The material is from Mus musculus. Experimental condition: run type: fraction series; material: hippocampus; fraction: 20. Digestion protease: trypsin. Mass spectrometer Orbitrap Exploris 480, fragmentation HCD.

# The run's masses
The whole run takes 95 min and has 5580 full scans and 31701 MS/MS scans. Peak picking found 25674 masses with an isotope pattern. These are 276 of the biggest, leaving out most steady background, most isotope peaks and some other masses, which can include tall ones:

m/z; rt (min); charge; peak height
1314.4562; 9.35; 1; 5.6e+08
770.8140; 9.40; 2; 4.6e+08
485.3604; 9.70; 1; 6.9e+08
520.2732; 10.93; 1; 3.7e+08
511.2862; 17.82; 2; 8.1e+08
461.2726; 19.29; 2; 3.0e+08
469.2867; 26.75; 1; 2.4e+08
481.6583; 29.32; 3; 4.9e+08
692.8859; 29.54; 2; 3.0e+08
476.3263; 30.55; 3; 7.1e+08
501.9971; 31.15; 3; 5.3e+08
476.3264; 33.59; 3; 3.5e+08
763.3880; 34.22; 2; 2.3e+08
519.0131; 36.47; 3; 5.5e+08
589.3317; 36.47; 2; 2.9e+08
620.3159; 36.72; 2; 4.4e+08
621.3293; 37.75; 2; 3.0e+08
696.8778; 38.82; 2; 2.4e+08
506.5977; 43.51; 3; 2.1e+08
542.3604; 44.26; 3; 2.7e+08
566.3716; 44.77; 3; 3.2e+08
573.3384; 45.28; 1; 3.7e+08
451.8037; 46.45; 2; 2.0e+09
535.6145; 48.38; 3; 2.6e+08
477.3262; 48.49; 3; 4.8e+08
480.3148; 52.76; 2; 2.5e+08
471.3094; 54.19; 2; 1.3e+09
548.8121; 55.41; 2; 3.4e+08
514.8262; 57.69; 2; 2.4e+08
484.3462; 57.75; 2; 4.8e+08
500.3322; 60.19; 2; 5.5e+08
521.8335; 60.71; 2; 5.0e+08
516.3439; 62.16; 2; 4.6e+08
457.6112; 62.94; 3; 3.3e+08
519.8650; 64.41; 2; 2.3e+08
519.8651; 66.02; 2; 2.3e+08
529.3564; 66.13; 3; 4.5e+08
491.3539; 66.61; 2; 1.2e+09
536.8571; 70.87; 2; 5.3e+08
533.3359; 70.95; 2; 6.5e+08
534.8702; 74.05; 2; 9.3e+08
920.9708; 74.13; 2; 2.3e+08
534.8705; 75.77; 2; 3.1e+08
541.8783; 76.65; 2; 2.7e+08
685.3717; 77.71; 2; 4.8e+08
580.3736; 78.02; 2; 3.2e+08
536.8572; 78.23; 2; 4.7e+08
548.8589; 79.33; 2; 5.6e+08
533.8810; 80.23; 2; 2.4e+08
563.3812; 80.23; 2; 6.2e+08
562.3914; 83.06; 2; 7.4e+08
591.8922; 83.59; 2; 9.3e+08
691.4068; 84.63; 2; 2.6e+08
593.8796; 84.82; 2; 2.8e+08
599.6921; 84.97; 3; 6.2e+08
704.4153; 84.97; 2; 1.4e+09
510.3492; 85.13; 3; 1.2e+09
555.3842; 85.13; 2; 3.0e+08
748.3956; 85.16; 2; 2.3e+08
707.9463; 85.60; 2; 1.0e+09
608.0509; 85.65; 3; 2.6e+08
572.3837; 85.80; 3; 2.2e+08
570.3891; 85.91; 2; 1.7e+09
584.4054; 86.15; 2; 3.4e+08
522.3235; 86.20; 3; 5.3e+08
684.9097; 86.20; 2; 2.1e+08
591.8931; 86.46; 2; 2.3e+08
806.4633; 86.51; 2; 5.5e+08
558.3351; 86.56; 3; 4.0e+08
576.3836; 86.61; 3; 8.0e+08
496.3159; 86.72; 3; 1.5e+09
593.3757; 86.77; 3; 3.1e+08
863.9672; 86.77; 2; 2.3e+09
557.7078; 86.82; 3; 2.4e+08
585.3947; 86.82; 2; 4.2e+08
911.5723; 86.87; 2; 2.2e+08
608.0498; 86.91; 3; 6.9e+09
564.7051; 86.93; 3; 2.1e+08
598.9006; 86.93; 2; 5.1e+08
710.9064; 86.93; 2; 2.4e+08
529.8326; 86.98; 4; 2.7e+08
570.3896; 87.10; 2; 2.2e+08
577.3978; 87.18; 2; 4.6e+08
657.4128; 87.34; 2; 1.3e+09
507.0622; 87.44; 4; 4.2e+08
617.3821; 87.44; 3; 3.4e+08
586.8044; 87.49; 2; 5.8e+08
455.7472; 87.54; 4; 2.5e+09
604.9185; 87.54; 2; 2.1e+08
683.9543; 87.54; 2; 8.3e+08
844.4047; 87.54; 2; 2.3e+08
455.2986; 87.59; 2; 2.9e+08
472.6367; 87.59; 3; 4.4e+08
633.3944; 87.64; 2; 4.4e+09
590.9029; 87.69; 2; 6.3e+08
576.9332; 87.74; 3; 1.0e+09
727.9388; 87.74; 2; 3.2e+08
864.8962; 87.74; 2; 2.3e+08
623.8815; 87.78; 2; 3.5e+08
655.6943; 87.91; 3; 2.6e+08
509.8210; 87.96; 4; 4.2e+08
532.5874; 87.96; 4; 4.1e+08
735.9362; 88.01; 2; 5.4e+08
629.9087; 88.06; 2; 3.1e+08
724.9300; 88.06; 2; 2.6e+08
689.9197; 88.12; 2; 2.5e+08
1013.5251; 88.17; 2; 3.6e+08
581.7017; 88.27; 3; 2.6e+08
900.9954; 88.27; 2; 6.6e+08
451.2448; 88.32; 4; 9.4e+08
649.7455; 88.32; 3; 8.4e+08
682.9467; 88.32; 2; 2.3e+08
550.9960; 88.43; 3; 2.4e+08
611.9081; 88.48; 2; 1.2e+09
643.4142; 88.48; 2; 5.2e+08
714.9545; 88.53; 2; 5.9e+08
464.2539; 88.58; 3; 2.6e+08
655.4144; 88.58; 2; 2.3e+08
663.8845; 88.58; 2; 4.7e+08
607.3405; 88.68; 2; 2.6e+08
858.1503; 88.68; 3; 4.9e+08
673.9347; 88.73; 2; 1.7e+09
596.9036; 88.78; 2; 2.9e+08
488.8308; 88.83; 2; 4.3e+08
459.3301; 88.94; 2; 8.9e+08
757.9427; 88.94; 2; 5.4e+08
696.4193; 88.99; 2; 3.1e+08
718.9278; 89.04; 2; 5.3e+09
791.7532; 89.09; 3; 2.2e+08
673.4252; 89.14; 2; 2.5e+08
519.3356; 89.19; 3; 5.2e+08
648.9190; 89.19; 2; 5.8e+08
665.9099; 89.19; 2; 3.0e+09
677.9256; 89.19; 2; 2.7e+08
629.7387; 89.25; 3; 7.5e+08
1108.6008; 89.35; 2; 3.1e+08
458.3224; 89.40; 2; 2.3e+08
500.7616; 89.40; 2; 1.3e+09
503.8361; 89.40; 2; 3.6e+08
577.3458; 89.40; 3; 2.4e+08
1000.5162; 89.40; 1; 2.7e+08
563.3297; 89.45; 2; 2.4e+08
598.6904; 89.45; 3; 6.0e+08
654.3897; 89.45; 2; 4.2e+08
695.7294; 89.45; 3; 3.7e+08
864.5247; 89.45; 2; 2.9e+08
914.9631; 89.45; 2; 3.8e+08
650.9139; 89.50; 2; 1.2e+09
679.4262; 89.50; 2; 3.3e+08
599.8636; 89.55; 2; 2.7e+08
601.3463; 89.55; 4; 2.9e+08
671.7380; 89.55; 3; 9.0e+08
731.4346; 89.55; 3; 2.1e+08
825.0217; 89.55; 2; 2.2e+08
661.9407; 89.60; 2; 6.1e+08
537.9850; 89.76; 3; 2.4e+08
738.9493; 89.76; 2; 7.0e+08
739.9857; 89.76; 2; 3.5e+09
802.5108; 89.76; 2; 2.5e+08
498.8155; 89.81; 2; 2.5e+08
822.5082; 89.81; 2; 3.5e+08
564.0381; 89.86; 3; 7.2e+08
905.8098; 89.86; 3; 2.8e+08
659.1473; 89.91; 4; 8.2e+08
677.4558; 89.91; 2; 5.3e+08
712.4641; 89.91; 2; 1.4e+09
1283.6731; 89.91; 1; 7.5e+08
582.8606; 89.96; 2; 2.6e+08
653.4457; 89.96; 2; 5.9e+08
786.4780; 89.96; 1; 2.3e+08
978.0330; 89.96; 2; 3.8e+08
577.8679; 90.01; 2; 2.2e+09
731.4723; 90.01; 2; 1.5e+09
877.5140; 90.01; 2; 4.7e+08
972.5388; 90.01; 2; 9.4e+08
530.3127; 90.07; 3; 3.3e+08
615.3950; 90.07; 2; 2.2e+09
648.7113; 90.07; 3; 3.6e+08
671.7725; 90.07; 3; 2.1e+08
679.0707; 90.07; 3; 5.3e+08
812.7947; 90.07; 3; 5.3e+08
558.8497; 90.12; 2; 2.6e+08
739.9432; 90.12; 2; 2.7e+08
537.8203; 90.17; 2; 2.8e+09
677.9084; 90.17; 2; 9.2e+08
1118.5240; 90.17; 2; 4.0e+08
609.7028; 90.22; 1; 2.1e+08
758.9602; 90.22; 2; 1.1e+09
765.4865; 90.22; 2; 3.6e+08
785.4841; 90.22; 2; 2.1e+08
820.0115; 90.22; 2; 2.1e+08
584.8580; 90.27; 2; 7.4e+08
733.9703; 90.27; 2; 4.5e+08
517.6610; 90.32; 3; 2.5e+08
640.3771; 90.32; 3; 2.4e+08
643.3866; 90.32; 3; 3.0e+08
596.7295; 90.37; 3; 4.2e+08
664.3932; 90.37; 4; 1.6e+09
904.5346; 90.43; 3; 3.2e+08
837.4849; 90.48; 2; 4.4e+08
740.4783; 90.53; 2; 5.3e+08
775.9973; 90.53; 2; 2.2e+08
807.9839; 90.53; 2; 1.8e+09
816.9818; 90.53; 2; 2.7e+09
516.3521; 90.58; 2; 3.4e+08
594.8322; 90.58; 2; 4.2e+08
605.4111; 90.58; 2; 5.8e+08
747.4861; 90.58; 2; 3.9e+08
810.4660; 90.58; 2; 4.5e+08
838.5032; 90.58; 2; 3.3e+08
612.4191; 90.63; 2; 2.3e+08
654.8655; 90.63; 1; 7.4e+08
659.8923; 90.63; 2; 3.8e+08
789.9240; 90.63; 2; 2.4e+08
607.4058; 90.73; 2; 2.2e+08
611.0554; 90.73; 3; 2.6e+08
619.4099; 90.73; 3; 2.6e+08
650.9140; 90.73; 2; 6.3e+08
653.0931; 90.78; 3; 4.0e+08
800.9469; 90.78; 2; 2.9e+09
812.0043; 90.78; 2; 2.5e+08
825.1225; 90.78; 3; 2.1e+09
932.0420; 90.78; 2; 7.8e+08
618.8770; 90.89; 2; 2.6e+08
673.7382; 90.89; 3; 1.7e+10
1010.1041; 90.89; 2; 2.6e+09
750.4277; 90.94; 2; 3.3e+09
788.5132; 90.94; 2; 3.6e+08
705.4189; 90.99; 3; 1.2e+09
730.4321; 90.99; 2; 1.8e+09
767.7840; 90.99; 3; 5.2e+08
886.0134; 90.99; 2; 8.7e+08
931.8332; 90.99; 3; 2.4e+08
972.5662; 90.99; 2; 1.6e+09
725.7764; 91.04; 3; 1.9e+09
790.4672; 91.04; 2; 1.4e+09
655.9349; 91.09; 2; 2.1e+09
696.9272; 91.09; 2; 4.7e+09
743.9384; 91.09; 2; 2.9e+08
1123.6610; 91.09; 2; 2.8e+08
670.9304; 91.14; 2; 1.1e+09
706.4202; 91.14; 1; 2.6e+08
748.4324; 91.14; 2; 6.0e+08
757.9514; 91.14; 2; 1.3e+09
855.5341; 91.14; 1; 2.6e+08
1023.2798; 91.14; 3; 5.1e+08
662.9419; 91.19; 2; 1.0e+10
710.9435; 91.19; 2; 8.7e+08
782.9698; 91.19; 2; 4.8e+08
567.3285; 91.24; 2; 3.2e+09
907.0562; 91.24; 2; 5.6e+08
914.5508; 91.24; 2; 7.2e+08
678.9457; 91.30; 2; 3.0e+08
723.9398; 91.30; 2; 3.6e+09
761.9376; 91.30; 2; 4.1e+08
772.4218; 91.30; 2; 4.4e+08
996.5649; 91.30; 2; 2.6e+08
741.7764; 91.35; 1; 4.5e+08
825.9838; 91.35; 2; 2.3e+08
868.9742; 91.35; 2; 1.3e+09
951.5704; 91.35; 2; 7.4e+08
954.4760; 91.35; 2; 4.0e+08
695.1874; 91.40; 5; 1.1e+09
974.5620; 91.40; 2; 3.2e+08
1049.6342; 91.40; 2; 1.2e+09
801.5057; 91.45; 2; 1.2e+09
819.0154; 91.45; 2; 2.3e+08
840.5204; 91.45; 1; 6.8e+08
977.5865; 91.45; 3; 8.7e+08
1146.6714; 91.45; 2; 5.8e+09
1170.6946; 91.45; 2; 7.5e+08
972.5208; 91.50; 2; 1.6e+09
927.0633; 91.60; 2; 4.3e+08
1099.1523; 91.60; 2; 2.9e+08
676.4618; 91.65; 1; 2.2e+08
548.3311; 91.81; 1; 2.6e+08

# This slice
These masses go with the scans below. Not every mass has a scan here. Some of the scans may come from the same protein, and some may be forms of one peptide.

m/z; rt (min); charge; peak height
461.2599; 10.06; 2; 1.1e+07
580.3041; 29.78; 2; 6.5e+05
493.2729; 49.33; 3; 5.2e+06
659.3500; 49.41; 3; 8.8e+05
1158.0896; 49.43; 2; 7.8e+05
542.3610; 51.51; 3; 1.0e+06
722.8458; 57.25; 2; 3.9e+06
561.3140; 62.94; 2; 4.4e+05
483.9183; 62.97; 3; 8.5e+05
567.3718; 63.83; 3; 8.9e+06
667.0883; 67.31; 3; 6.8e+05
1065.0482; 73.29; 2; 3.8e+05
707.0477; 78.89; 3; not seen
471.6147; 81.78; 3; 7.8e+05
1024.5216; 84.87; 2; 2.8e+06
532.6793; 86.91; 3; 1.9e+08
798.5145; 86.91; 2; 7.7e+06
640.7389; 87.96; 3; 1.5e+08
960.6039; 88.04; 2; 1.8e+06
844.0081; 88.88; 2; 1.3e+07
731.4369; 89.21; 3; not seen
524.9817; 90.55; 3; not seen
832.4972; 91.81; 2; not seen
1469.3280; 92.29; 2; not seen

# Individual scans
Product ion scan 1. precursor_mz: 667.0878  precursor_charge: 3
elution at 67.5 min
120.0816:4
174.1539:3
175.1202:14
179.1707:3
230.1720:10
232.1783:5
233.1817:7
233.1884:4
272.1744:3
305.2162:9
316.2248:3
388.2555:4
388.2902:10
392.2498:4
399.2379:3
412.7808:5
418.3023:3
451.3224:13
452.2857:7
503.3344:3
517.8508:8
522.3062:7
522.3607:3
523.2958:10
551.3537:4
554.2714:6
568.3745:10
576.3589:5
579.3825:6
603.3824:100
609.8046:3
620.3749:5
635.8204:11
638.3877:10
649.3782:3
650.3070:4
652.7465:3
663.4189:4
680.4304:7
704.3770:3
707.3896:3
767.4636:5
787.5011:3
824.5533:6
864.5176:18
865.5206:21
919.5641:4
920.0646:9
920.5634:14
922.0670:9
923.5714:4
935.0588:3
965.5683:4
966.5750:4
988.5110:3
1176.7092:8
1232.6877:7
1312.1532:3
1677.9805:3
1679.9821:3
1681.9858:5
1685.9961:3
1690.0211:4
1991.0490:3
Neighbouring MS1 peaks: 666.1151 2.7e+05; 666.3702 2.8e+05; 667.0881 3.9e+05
Candidates, best first:
- (+304.21)-SK(+304.21)PLTPSTGAK(+304.21) (prob. 99%)
Marked peaks:
451.32 y1+
522.36 y2+
579.38 y3+
680.43 y4+
767.46 y5+
864.52 y6+
965.57 y7+
392.25 b1+
824.55 b2+
412.78 b2++
517.85 b4++
568.37 b5++
305.22 whole tag
966.58 y7+ isotope

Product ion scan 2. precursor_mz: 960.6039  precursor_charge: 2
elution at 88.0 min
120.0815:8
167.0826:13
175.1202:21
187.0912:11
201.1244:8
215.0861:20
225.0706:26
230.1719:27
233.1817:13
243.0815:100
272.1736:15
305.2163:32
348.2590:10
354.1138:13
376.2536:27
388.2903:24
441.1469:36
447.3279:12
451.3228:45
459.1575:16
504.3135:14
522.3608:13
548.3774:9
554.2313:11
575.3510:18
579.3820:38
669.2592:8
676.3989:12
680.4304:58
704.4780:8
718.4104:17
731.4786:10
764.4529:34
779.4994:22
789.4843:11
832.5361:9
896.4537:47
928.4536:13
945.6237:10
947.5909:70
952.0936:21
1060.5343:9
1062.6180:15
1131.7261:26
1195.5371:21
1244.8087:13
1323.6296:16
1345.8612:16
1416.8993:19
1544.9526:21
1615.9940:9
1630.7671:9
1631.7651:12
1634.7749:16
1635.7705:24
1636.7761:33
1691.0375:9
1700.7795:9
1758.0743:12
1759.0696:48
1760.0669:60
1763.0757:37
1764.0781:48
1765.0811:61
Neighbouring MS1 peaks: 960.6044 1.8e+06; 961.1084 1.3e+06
Candidates, best first:
- (+304.21)-AQATISVLQK(+304.21)PR (prob. 99%)
Marked peaks:
175.12 y1+
272.17 y2+
704.48 y3+
832.54 y4+
945.62 y5+
1131.73 y7+
1244.81 y8+
1345.86 y9+
1416.90 y10+
1544.95 y11+
376.25 b1+
504.31 b2+
575.35 b3+
676.40 b4+
789.48 b5+
348.26 a1+
952.09 prec-NH3++
305.22 whole tag

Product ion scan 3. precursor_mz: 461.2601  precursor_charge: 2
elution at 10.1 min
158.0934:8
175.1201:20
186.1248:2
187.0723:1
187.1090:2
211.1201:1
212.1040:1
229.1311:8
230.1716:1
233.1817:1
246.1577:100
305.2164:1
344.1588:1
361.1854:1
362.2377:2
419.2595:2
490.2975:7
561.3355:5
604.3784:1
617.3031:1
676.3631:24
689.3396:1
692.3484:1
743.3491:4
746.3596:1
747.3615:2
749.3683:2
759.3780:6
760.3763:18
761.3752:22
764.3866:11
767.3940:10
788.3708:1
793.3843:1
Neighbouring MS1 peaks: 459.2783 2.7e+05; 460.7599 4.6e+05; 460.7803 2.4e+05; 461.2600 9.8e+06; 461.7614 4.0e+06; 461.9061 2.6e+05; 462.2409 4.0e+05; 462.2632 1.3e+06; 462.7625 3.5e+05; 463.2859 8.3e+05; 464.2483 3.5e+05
Candidates, best first:
- (+304.21)-GGAADAR (prob. 99%)
Marked peaks:
175.12 y1+
246.16 y2+
361.19 y3+
362.24 b1+
419.26 b2+
490.30 b3+
561.34 b4+
676.36 b5+
158.09 y1-NH3+
229.13 y2-NH3+
344.16 y3-NH3+
187.07 AD internal
305.22 whole tag

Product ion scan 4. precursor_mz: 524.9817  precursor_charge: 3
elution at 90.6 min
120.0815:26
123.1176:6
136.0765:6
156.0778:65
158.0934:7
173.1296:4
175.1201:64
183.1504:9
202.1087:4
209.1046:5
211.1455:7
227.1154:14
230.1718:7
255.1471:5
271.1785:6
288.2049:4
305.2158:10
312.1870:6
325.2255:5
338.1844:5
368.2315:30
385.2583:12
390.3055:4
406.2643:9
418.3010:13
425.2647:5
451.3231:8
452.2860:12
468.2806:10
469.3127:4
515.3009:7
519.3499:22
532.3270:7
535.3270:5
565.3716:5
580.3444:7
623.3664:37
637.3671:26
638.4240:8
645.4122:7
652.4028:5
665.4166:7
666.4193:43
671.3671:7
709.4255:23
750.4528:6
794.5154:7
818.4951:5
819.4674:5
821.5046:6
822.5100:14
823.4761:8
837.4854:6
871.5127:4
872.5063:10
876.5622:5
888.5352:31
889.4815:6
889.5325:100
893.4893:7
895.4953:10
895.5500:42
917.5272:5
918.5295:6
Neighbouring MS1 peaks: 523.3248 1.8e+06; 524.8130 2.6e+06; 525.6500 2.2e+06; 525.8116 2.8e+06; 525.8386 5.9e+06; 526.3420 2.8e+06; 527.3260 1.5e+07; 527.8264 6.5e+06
Candidates, best first:
- (+304.21)-FQGLSLPTHLR (prob. 99%)
Marked peaks:
175.12 y1+
288.20 y2+
425.26 y3+
623.37 y5+
312.19 y5++
823.48 y7+
452.29 b1+
580.34 b2+
637.37 b3+
750.45 b4+
837.49 b5+
158.09 y1-NH3+
271.18 y2-NH3+
255.15 y4-NH3++
819.47 b5-H2O+
120.08 imm. F
305.22 whole tag

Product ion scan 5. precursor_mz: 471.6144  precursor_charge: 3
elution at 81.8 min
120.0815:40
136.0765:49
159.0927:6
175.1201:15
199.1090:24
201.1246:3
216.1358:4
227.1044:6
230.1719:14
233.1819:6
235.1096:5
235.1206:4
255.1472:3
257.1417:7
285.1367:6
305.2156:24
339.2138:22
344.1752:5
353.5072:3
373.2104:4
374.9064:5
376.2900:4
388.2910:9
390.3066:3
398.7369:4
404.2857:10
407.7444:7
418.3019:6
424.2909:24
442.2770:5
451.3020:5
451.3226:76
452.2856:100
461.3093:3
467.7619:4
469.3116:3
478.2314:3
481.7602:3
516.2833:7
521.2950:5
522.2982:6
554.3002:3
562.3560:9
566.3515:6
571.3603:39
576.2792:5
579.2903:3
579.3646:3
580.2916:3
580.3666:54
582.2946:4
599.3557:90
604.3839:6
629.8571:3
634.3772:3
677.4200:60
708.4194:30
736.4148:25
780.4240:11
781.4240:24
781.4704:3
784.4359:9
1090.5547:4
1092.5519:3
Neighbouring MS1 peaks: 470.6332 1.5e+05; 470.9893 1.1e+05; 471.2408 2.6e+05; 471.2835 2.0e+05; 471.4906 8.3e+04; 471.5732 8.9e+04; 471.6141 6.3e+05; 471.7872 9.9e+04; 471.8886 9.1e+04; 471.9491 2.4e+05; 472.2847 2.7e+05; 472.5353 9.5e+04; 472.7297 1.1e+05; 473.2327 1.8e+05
Candidates, best first: no confident match

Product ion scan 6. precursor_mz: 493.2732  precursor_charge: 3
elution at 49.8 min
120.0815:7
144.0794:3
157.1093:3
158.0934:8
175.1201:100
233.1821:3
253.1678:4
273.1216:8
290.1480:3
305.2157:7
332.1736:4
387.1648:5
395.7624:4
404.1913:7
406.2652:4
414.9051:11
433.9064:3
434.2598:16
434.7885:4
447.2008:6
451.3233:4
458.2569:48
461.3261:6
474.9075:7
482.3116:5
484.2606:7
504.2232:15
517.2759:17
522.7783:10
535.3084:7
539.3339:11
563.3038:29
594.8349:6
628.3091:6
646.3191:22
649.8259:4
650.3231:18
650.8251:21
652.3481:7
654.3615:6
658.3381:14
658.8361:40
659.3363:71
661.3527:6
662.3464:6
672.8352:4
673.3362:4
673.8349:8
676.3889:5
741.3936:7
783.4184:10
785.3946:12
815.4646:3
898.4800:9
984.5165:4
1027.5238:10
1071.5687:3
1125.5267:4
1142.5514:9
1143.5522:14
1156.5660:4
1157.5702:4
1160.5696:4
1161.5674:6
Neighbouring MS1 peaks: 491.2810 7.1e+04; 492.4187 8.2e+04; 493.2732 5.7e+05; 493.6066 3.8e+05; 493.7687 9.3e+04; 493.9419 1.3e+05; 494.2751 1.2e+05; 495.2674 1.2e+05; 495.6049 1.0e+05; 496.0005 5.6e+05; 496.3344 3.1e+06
Candidates, best first:
- (+304.21)-EELRELNDR (prob. 99%)
Marked peaks:
175.12 y1+
290.15 y2+
404.19 y3+
517.28 y4+
646.32 y5+
458.26 y7++
522.78 y8++
434.26 b1+
563.30 b2+
676.39 b3+
594.83 b7++
652.35 b8++
157.11 y1-H2O+
158.09 y1-NH3+
273.12 y2-NH3+
387.16 y3-NH3+
628.31 y5-H2O+
785.39 y6-NH3+
898.48 y7-NH3+
1027.52 y8-NH3+
815.46 b4-NH3+
406.27 a1+
535.31 a2+
305.22 whole tag

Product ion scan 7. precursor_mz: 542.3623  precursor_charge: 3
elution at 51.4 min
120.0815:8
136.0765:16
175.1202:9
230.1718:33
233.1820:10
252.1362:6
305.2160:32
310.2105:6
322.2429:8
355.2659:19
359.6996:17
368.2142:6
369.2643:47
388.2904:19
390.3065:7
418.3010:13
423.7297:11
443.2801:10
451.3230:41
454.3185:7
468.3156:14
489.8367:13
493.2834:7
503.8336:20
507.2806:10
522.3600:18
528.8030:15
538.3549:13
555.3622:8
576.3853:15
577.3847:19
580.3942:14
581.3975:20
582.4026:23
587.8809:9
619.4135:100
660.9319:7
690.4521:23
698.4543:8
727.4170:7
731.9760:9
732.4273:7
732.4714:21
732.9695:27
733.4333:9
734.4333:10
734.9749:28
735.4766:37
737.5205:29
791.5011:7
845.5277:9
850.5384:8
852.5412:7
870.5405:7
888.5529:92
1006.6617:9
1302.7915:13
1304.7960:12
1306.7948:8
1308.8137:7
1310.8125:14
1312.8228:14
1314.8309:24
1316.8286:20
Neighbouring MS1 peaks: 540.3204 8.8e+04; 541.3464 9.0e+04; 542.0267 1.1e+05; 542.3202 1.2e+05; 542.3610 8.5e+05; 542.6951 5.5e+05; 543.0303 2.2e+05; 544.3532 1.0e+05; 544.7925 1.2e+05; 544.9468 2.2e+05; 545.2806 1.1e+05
Candidates, best first:
- (+304.21)-K(+304.21)PTAPAK(+304.21) (prob. 99%)
Marked peaks:
451.32 y1+
522.36 y2+
619.41 y3+
310.21 y3++
690.45 y4+
791.50 y5+
888.55 y6+
737.52 b1+
369.26 b1++
468.32 b3++
1006.66 b4+
503.83 b4++
587.88 b6++
870.54 y6-H2O+
305.22 whole tag

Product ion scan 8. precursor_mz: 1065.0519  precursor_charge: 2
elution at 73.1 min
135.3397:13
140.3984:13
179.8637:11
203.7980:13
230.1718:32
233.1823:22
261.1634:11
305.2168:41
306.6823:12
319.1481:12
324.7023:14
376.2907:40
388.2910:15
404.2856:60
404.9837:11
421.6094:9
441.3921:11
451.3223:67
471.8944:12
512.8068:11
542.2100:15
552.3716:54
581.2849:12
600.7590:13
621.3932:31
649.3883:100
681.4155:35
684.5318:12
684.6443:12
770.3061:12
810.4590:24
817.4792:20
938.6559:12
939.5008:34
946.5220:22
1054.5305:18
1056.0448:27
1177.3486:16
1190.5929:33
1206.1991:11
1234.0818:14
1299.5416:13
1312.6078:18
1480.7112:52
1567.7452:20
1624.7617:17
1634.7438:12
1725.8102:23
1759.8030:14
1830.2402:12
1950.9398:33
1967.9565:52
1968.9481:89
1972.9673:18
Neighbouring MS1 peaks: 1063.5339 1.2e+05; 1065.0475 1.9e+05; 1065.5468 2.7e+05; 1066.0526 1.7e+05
Candidates, best first:
- (+304.21)-VTGSPAEEDEEETK(+304.21) (prob. 99%)
Marked peaks:
451.32 y1+
552.37 y2+
681.42 y3+
810.46 y4+
939.50 y5+
1054.53 y6+
1312.61 y8+
1480.71 y10+
1567.75 y11+
1624.76 y12+
1725.81 y13+
404.29 b1+
649.39 b4+
817.48 b6+
946.52 b7+
1190.59 b9+
376.29 a1+
621.39 a4+
1056.04 prec-H2O++
542.21 PAEED internal
305.22 whole tag

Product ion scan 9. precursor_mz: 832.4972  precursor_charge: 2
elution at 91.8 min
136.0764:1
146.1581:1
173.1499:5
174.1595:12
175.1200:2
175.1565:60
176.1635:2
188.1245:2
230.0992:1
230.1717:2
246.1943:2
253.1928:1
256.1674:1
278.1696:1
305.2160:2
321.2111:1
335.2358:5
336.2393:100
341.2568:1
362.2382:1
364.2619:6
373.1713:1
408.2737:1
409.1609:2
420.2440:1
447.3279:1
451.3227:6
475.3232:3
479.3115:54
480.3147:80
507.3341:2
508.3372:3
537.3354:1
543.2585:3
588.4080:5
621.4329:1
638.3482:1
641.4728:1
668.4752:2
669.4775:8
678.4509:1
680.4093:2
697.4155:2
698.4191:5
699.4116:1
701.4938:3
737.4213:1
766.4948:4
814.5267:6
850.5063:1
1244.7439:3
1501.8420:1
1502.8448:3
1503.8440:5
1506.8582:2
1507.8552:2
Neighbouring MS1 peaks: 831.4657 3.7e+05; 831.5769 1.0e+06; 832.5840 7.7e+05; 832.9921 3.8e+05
Candidates, best first:
- (+304.21)-DAFVILVENALR (prob. 90%)
Marked peaks:
175.12 y1+
1244.74 y11+
420.24 b1+
638.35 b3+
737.42 b4+
850.51 b5+
305.22 whole tag

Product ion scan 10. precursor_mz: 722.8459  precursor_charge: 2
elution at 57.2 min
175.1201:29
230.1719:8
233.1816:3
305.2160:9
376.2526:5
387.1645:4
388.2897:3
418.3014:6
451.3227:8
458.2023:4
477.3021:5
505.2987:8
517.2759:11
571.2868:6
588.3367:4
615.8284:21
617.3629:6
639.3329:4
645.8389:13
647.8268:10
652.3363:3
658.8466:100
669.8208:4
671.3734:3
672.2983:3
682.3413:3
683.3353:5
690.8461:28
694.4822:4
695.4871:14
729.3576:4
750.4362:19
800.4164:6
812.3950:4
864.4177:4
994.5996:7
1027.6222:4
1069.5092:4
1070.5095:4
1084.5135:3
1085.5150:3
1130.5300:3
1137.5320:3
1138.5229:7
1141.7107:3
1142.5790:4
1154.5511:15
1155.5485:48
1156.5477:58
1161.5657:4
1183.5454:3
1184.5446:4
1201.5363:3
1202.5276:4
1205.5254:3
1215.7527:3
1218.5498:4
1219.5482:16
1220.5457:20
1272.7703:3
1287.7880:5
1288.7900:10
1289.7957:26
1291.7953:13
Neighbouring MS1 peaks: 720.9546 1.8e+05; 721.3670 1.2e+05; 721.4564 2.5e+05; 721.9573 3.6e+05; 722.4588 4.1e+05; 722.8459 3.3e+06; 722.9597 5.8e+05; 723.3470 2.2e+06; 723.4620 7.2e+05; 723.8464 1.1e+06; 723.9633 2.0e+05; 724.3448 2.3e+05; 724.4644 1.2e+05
Candidates, best first:
- (+304.21)-AEM(+15.99)M(+15.99)ELNDR (prob. 99%)
Marked peaks:
175.12 y1+
517.28 y4+
376.25 b1+
505.30 b2+
652.34 b3+
1155.55 b7+
387.16 y3-NH3+
729.36 y6-CH4SO+
588.34 b3-CH4SO+
864.42 b5-CH4SO+
1137.53 b7-H2O+
1138.52 b7-NH3+
477.30 a2+
690.85 prec-CH4SO++
305.22 whole tag
1156.55 b7+ isotope

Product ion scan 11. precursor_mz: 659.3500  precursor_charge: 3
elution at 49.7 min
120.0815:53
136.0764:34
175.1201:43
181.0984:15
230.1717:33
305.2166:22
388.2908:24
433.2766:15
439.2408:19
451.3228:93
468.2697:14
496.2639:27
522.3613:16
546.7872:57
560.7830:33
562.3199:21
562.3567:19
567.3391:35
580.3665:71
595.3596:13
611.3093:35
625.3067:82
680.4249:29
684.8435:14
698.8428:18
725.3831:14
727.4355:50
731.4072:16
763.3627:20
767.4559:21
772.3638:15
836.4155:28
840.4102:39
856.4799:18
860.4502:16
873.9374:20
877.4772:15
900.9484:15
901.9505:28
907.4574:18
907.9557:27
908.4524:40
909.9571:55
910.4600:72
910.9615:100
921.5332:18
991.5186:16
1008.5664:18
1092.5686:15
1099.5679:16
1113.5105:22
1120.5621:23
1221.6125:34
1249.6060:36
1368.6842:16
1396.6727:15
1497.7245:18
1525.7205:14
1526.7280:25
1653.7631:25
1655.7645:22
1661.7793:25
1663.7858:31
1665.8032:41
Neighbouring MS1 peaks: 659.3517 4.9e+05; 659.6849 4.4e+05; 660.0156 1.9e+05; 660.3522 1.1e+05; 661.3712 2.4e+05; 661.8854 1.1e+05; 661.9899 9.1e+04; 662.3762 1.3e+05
Candidates, best first:
- (+304.21)-RGETENEEFEK(+304.21) (prob. 99%)
Marked peaks:
451.32 y1+
580.37 y2+
727.44 y3+
856.48 y4+
1099.57 y6+
877.48 b5+
439.24 b5++
991.52 b6+
496.26 b6++
1120.56 b7+
560.78 b7++
1249.61 b8+
625.31 b8++
1396.67 b9+
698.84 b9++
1525.72 b10+
763.36 b10++
562.36 y2-H2O+
1497.72 y10-H2O+
731.41 b4-NH3+
860.45 b5-NH3+
1092.57 a7+
1221.61 a8+
1368.68 a9+
120.08 imm. F
305.22 whole tag
1526.73 b10+ isotope

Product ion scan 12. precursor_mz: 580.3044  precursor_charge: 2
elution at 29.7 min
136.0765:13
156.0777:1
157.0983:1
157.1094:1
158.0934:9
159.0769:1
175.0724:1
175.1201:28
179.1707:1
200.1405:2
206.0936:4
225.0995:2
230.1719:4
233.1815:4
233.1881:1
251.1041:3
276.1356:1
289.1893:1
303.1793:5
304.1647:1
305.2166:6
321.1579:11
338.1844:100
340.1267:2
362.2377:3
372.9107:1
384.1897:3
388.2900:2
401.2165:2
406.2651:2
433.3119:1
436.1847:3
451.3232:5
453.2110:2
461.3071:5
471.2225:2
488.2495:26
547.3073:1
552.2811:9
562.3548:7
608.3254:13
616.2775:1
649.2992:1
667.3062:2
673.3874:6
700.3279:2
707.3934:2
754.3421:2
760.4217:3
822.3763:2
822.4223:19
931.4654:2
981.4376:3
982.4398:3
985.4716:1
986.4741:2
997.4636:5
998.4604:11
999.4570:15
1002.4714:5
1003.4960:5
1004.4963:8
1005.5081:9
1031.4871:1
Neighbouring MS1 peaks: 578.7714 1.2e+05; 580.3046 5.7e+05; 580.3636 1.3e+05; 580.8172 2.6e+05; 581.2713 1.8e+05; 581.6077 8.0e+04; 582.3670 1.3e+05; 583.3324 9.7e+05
Candidates, best first:
- (+304.21)-TSDVDYR (prob. 99%)
Marked peaks:
175.12 y1+
338.18 y2+
453.21 y3+
552.28 y4+
667.31 y5+
754.34 y6+
406.27 b1+
608.33 b3+
707.39 b4+
822.42 b5+
157.11 y1-H2O+
158.09 y1-NH3+
321.16 y2-NH3+
436.18 y3-NH3+
649.30 y5-H2O+
136.08 imm. Y
305.22 whole tag

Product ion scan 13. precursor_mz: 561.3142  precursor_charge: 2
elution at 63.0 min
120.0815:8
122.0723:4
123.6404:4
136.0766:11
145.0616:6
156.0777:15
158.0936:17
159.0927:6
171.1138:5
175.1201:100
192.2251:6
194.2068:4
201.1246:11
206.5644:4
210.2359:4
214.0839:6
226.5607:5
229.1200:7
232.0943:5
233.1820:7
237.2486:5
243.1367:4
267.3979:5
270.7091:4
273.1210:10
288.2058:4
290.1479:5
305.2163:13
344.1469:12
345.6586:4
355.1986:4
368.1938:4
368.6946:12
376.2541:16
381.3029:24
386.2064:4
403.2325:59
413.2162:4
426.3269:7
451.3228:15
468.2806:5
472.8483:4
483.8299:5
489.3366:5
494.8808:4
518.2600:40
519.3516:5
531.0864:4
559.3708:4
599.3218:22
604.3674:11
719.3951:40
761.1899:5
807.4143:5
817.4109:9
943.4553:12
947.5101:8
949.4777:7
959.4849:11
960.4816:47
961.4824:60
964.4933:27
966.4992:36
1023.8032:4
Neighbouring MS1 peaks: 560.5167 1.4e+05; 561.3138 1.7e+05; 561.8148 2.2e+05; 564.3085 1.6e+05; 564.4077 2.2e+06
Candidates, best first:
- (+304.21)-ALDDDIR (prob. 98%)
Marked peaks:
175.12 y1+
288.21 y2+
403.23 y3+
518.26 y4+
376.25 b1+
489.34 b2+
604.37 b3+
719.40 b4+
947.51 b6+
158.09 y1-NH3+
386.21 y3-NH3+
344.15 LDD internal
305.22 whole tag

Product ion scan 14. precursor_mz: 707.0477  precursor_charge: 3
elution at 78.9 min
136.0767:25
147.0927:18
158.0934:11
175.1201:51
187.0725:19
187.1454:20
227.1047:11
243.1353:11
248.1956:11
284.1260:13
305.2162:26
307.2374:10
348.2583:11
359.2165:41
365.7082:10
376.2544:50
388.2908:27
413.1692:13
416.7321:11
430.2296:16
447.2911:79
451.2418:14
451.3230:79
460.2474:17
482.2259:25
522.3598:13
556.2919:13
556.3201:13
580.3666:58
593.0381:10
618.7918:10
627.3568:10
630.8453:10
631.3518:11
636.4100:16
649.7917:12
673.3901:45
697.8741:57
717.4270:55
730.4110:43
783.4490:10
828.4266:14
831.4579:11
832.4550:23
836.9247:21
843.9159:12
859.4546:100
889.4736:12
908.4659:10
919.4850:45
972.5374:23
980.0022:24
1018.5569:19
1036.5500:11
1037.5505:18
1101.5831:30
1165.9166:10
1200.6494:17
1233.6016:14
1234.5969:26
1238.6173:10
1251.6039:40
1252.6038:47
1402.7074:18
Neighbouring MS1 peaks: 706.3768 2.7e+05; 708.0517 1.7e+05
Candidates, best first:
- (+304.21)-AAPEGELEVSDHEK(+304.21) (prob. 99%)
Marked peaks:
451.32 y1+
580.37 y2+
717.43 y3+
359.22 y3++
832.46 y4+
416.73 y4++
919.49 y5+
460.25 y5++
1018.56 y6+
630.85 y8++
836.92 y12++
376.25 b1+
447.29 b2+
673.39 b4+
730.41 b5+
859.45 b6+
972.54 b7+
1101.58 b8+
1200.65 b9+
1402.71 b11+
451.24 y5-H2O++
348.26 a1+
831.46 a6+
187.07 EG internal
227.10 PE internal
243.14 EL internal
284.13 PEG internal
413.17 PEGE internal
305.22 whole tag
631.35 y8++ isotope

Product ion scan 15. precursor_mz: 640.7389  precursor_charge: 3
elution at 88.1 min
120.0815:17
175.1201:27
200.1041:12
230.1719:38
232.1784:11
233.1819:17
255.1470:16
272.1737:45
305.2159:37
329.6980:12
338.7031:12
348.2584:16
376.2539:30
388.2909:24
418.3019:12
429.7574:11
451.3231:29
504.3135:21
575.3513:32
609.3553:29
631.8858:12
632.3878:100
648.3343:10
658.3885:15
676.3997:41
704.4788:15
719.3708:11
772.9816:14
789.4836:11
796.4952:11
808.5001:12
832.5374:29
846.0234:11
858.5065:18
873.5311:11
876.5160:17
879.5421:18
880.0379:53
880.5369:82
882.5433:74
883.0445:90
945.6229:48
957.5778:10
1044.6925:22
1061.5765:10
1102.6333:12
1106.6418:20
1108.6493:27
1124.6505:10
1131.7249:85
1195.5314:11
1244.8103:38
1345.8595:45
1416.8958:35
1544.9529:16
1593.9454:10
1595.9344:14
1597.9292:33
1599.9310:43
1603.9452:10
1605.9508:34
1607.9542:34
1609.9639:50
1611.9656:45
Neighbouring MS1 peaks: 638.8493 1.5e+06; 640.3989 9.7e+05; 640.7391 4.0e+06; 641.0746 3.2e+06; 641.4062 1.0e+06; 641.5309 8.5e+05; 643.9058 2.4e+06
Same neutral mass as scan 2, at another charge and at about the same time. Shared peaks include that scan's y3+, y4+, y5+, y7+, y8+, y9+, y10+ and y11+.
Candidates, best first:
- (+304.21)-AQATISVLQK(+304.21)PR (prob. 99%)
Marked peaks:
175.12 y1+
272.17 y2+
704.48 y3+
832.54 y4+
945.62 y5+
1044.69 y6+
1131.72 y7+
1244.81 y8+
1345.86 y9+
1416.90 y10+
1544.95 y11+
772.98 y11++
376.25 b1+
504.31 b2+
575.35 b3+
676.40 b4+
789.48 b5+
876.52 b6+
255.15 y2-NH3+
658.39 b4-H2O+
858.51 b6-H2O+
957.58 b7-H2O+
348.26 a1+
305.22 whole tag

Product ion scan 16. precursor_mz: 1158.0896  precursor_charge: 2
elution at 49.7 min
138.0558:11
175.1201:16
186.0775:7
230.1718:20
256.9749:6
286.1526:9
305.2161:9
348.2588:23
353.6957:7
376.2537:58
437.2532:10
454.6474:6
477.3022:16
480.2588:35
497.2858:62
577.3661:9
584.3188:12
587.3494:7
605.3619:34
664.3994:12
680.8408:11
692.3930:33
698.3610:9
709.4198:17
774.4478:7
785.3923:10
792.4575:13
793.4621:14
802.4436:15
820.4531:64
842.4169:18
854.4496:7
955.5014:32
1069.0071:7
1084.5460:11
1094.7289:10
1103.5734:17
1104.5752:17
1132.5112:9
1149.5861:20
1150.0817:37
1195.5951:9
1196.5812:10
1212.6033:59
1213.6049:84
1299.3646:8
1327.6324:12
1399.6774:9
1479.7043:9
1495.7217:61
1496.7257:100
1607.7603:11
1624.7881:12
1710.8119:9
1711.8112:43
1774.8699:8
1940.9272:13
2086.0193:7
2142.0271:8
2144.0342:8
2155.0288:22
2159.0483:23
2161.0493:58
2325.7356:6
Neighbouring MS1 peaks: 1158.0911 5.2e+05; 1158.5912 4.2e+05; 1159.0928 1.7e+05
Candidates, best first:
- (+304.21)-ATQSQPADQELGSNSPPQR (prob. 99%)
Marked peaks:
175.12 y1+
497.29 y4+
584.32 y5+
698.36 y6+
785.39 y7+
842.42 y8+
955.50 y9+
1084.55 y10+
1212.60 y11+
1327.63 y12+
1495.72 y14+
1710.81 y16+
376.25 b1+
477.30 b2+
605.36 b3+
692.39 b4+
820.45 b5+
1103.57 b8+
286.15 y2-NH3+
480.26 y4-NH3+
587.35 b3-H2O+
802.44 b5-H2O+
348.26 a1+
577.37 a3+
664.40 a4+
792.46 a5+
305.22 whole tag
1104.58 b8+ isotope
1213.60 y11+ isotope
1496.73 y14+ isotope

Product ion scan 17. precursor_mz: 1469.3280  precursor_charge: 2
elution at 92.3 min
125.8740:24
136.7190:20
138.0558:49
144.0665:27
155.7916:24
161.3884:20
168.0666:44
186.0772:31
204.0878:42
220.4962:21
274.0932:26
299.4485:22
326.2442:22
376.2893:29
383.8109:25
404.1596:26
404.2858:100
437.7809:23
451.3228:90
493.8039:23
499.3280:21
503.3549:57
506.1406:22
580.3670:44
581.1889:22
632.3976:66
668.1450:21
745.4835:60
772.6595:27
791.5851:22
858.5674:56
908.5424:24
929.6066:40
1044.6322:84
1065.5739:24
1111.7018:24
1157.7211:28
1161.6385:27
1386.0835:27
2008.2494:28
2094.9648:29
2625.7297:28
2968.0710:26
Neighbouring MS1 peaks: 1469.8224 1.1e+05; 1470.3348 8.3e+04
Candidates, best first:
- (+304.21)-VVELLADIVQNSSLEDSQIEK(+304.21) (prob. 99%)
Marked peaks:
451.32 y1+
580.37 y2+
908.54 y5+
404.29 b1+
503.35 b2+
632.40 b3+
745.48 b4+
858.57 b5+
929.61 b6+
1044.63 b7+
1157.72 b8+
376.29 a1+

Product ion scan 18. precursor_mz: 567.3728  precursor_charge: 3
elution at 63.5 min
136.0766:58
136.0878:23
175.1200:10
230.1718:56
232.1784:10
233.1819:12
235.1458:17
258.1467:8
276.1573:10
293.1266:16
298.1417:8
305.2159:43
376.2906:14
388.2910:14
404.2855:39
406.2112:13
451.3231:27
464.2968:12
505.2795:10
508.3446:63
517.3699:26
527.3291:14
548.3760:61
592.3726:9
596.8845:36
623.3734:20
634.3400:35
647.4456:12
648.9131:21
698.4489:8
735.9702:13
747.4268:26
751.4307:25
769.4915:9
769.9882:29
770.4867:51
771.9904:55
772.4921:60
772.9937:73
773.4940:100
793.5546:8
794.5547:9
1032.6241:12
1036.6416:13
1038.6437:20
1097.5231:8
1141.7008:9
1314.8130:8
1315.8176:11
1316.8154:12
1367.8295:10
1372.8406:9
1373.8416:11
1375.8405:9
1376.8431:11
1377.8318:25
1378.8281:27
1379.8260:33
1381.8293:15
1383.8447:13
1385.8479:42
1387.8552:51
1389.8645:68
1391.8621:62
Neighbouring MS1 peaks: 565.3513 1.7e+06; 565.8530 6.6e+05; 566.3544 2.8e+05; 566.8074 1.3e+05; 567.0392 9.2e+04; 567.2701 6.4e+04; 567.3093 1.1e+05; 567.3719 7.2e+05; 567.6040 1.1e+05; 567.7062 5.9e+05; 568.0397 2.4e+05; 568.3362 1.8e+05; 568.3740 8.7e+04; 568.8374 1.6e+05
Candidates, best first:
- (+304.21)-VLK(+304.21)QDGK(+304.21) (prob. 99%)
Marked peaks:
451.32 y1+
508.34 y2+
623.37 y3+
751.43 y4+
592.37 y5++
648.91 y6++
404.29 b1+
517.37 b2+
596.88 b5++
376.29 a1+
305.22 whole tag

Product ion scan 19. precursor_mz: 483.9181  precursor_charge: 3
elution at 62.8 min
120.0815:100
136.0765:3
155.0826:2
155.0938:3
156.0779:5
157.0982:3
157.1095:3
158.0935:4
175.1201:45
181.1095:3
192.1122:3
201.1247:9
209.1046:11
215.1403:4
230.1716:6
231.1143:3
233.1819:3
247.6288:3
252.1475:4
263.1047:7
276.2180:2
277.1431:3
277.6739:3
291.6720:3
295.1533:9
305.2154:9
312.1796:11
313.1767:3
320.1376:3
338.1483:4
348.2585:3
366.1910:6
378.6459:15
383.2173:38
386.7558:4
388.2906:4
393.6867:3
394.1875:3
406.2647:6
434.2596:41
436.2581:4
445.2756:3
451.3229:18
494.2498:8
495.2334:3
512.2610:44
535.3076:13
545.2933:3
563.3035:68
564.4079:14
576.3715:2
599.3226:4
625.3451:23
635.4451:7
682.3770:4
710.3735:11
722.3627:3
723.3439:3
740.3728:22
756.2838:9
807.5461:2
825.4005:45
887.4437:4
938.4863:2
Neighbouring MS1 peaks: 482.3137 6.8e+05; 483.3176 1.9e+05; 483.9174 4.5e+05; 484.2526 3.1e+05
Candidates, best first:
- (+304.21)-EEFDLEAHR (prob. 99%)
Marked peaks:
175.12 y1+
312.18 y2+
383.22 y3+
192.11 y3++
512.26 y4+
625.35 y5+
313.18 y5++
740.37 y6+
887.44 y7+
434.26 b1+
563.30 b2+
710.37 b3+
825.40 b4+
938.49 b5+
157.11 y1-H2O+
158.09 y1-NH3+
295.15 y2-NH3+
366.19 y3-NH3+
494.25 y4-H2O+
495.23 y4-NH3+
247.63 y4-H2O++
722.36 y6-H2O+
723.34 y6-NH3+
545.29 b2-H2O+
406.26 a1+
535.31 a2+
682.38 a3+
181.11 AH-CO internal
209.10 AH internal
263.10 FD internal
320.14 EAH-H2O internal
338.15 EAH internal
120.08 imm. F
305.22 whole tag

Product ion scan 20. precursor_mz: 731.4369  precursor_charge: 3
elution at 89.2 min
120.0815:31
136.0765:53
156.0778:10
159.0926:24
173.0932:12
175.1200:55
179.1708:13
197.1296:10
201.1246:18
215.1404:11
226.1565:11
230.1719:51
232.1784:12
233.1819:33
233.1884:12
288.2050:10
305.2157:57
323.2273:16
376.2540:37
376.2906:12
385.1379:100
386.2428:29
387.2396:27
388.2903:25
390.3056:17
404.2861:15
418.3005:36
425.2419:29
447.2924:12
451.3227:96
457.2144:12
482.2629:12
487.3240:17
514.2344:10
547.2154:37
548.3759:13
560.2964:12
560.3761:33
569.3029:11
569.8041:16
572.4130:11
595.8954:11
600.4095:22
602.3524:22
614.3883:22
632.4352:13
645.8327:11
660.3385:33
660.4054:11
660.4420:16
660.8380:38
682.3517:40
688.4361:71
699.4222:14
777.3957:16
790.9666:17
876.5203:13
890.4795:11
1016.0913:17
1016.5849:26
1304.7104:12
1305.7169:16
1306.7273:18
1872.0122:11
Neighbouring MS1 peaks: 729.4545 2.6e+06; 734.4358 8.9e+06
Candidates, best first:
- (+304.21)-K(+304.21)ESYSIYVYK(+304.21) (prob. 45%)
- none of these (prob. 55%)
Marked peaks:
451.32 y1+
614.39 y2+
876.52 y4+
602.35 b5++
136.08 imm. Y
305.22 whole tag

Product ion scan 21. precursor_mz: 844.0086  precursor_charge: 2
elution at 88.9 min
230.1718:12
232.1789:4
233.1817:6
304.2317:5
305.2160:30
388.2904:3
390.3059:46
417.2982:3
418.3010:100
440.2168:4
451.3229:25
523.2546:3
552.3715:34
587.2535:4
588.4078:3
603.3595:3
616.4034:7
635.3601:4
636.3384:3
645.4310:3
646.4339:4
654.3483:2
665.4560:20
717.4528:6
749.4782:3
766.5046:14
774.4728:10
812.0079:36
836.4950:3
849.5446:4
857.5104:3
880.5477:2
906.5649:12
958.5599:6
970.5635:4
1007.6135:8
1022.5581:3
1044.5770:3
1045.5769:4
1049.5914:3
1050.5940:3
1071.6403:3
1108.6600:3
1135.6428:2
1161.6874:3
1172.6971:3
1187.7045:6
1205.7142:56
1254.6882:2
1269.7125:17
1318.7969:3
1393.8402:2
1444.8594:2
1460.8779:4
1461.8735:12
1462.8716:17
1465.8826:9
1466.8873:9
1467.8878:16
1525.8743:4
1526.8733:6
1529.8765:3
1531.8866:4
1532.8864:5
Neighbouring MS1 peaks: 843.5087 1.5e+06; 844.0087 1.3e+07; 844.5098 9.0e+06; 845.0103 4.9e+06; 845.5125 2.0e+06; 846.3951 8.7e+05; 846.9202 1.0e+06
Candidates, best first:
- (+304.21)-LPTTGM(+15.99)TITK(+304.21) (prob. 99%)
Marked peaks:
451.32 y1+
552.37 y2+
665.46 y3+
766.50 y4+
970.56 y6+
1269.71 y9+
635.36 y9++
418.30 b1+
616.40 b3+
717.45 b4+
774.47 b5+
1022.56 b7+
1135.64 b8+
749.48 y4-NH3+
849.54 y5-CH4SO+
906.56 y6-CH4SO+
1007.61 y7-CH4SO+
1108.66 y8-CH4SO+
1205.71 y9-CH4SO+
603.36 y9-CH4SO++
857.51 b6-CH4SO+
958.56 b7-CH4SO+
1071.64 b8-CH4SO+
1172.70 b9-CH4SO+
390.31 a1+
588.41 a3+
812.01 prec-CH4SO++
305.22 whole tag

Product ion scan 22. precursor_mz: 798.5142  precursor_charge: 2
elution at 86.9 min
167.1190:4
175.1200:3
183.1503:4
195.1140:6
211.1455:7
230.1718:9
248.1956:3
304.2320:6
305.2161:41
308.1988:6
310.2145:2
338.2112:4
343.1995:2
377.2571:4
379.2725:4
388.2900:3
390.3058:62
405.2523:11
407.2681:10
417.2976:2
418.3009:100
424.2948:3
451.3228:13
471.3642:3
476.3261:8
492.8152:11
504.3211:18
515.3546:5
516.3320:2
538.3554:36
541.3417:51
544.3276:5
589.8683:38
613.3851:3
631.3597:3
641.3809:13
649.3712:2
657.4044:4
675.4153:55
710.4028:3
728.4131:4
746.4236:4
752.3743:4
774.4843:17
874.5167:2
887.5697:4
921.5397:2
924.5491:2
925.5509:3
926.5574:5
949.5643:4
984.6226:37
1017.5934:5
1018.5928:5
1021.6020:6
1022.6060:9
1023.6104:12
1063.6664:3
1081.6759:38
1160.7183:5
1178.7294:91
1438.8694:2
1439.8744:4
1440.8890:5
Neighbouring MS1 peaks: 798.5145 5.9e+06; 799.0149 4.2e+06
Candidates, best first:
- (+304.21)-IPPPLVHSK(+304.21) (prob. 99%)
Marked peaks:
451.32 y1+
538.36 y2+
675.42 y3+
774.48 y4+
887.57 y5+
984.62 y6+
492.82 y6++
1081.68 y7+
541.34 y7++
1178.73 y8+
589.87 y8++
418.30 b1+
515.35 b2+
657.40 y3-H2O+
1063.67 y7-H2O+
1160.72 y8-H2O+
390.31 a1+
167.12 PP-CO internal
183.15 PL-CO internal
195.11 PP internal
211.15 PL internal
308.20 PPL internal
310.21 PLV internal
405.25 PPPL internal
407.27 PPLV internal
504.32 PPPLV internal
544.33 PPLVH internal
631.36 PPLVHS internal
641.38 PPPLVH internal
305.22 whole tag

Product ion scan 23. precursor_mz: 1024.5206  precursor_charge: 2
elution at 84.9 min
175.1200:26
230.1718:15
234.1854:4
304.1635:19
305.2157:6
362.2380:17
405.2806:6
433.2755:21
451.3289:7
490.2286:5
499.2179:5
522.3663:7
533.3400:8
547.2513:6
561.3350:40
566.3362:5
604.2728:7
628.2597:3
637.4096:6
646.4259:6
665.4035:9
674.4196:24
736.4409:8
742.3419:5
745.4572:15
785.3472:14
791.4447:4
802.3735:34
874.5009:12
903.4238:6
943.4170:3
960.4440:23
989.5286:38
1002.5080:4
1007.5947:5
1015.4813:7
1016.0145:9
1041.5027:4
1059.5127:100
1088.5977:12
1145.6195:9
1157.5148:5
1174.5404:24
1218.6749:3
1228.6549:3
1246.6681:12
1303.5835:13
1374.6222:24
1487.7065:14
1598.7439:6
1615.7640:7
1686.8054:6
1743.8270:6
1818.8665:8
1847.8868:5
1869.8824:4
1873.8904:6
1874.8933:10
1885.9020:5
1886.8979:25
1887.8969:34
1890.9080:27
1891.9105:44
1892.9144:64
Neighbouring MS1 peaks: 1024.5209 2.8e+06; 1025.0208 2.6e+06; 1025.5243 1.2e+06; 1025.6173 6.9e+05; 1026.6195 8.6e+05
Candidates, best first:
- (+304.21)-GAQLAEDVGTPTGGGEER (prob. 99%)
Marked peaks:
175.12 y1+
304.16 y2+
490.23 y4+
547.25 y5+
604.27 y6+
802.37 y8+
903.42 y9+
960.44 y10+
1059.51 y11+
1174.54 y12+
1303.58 y13+
1374.62 y14+
1487.71 y15+
1615.76 y16+
1686.81 y17+
362.24 b1+
433.28 b2+
561.34 b3+
674.42 b4+
745.46 b5+
874.50 b6+
989.53 b7+
1088.60 b8+
1145.62 b9+
1246.67 b10+
785.35 y8-NH3+
943.42 y10-NH3+
1041.50 y11-H2O+
1157.51 y12-NH3+
1598.74 y16-NH3+
1228.65 b10-H2O+
405.28 a2+
533.34 a3+
646.43 a4+
1218.67 a10+
1016.01 prec-NH3++
499.22 PTGGGE internal
305.22 whole tag

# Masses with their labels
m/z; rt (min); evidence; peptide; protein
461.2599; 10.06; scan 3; (+304.21)-GGAADAR; Slc44a1
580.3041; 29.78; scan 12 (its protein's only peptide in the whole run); (+304.21)-TSDVDYR; Tnks (rests on one peptide)
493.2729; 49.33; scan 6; (+304.21)-EELRELNDR; Lmnb2 (or a close relative)
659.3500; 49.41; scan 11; (+304.21)-RGETENEEFEK(+304.21); Cald1
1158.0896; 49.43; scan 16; (+304.21)-ATQSQPADQELGSNSPPQR; Dpp10
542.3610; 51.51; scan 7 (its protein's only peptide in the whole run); (+304.21)-K(+304.21)PTAPAK(+304.21); Igf2r (rests on one peptide)
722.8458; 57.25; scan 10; (+304.21)-AEM(+15.99)M(+15.99)ELNDR; Gfap
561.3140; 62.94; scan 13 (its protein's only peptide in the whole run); (+304.21)-ALDDDIR; Lix1l (rests on one peptide)
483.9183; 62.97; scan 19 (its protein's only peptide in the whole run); (+304.21)-EEFDLEAHR; Tada1 (rests on one peptide)
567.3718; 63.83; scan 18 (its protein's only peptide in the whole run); (+304.21)-VLK(+304.21)QDGK(+304.21); Sms (rests on one peptide)
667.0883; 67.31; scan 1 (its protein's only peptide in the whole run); (+304.21)-SK(+304.21)PLTPSTGAK(+304.21); Cdk13 (rests on one peptide)
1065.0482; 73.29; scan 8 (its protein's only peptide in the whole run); (+304.21)-VTGSPAEEDEEETK(+304.21); Coil (rests on one peptide)
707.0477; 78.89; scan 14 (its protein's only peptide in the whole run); (+304.21)-AAPEGELEVSDHEK(+304.21); Ccdc40 (rests on one peptide)
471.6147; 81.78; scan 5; unlabelled; -
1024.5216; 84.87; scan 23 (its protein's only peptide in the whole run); (+304.21)-GAQLAEDVGTPTGGGEER; Pank1 (rests on one peptide)
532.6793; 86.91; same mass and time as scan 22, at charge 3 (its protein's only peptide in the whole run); (+304.21)-IPPPLVHSK(+304.21); Ckmt1 (rests on one peptide)
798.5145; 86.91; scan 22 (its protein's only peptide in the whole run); (+304.21)-IPPPLVHSK(+304.21); Ckmt1 (rests on one peptide)
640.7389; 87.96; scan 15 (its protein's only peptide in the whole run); (+304.21)-AQATISVLQK(+304.21)PR; Nptn (rests on one peptide)
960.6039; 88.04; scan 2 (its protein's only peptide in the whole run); (+304.21)-AQATISVLQK(+304.21)PR; Nptn (rests on one peptide)
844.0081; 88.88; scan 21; (+304.21)-LPTTGM(+15.99)TITK(+304.21); Arhgef7
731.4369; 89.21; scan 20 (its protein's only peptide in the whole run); (+304.21)-K(+304.21)ESYSIYVYK(+304.21) (only a guess); H2bu2 (or a close relative), if the peptide is right (rests on one peptide)
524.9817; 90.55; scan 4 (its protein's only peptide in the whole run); (+304.21)-FQGLSLPTHLR; Mrpl39 (rests on one peptide)
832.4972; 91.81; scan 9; (+304.21)-DAFVILVENALR; Slc44a1
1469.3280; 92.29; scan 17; (+304.21)-VVELLADIVQNSSLEDSQIEK(+304.21); Uqcrc1

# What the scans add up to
- Scans 3 and 9: 2 peptides of Choline transporter-like protein 1 (Slc44a1, Q6X893). These scans cover residues 516-527 and 638-644 of its 653 residues.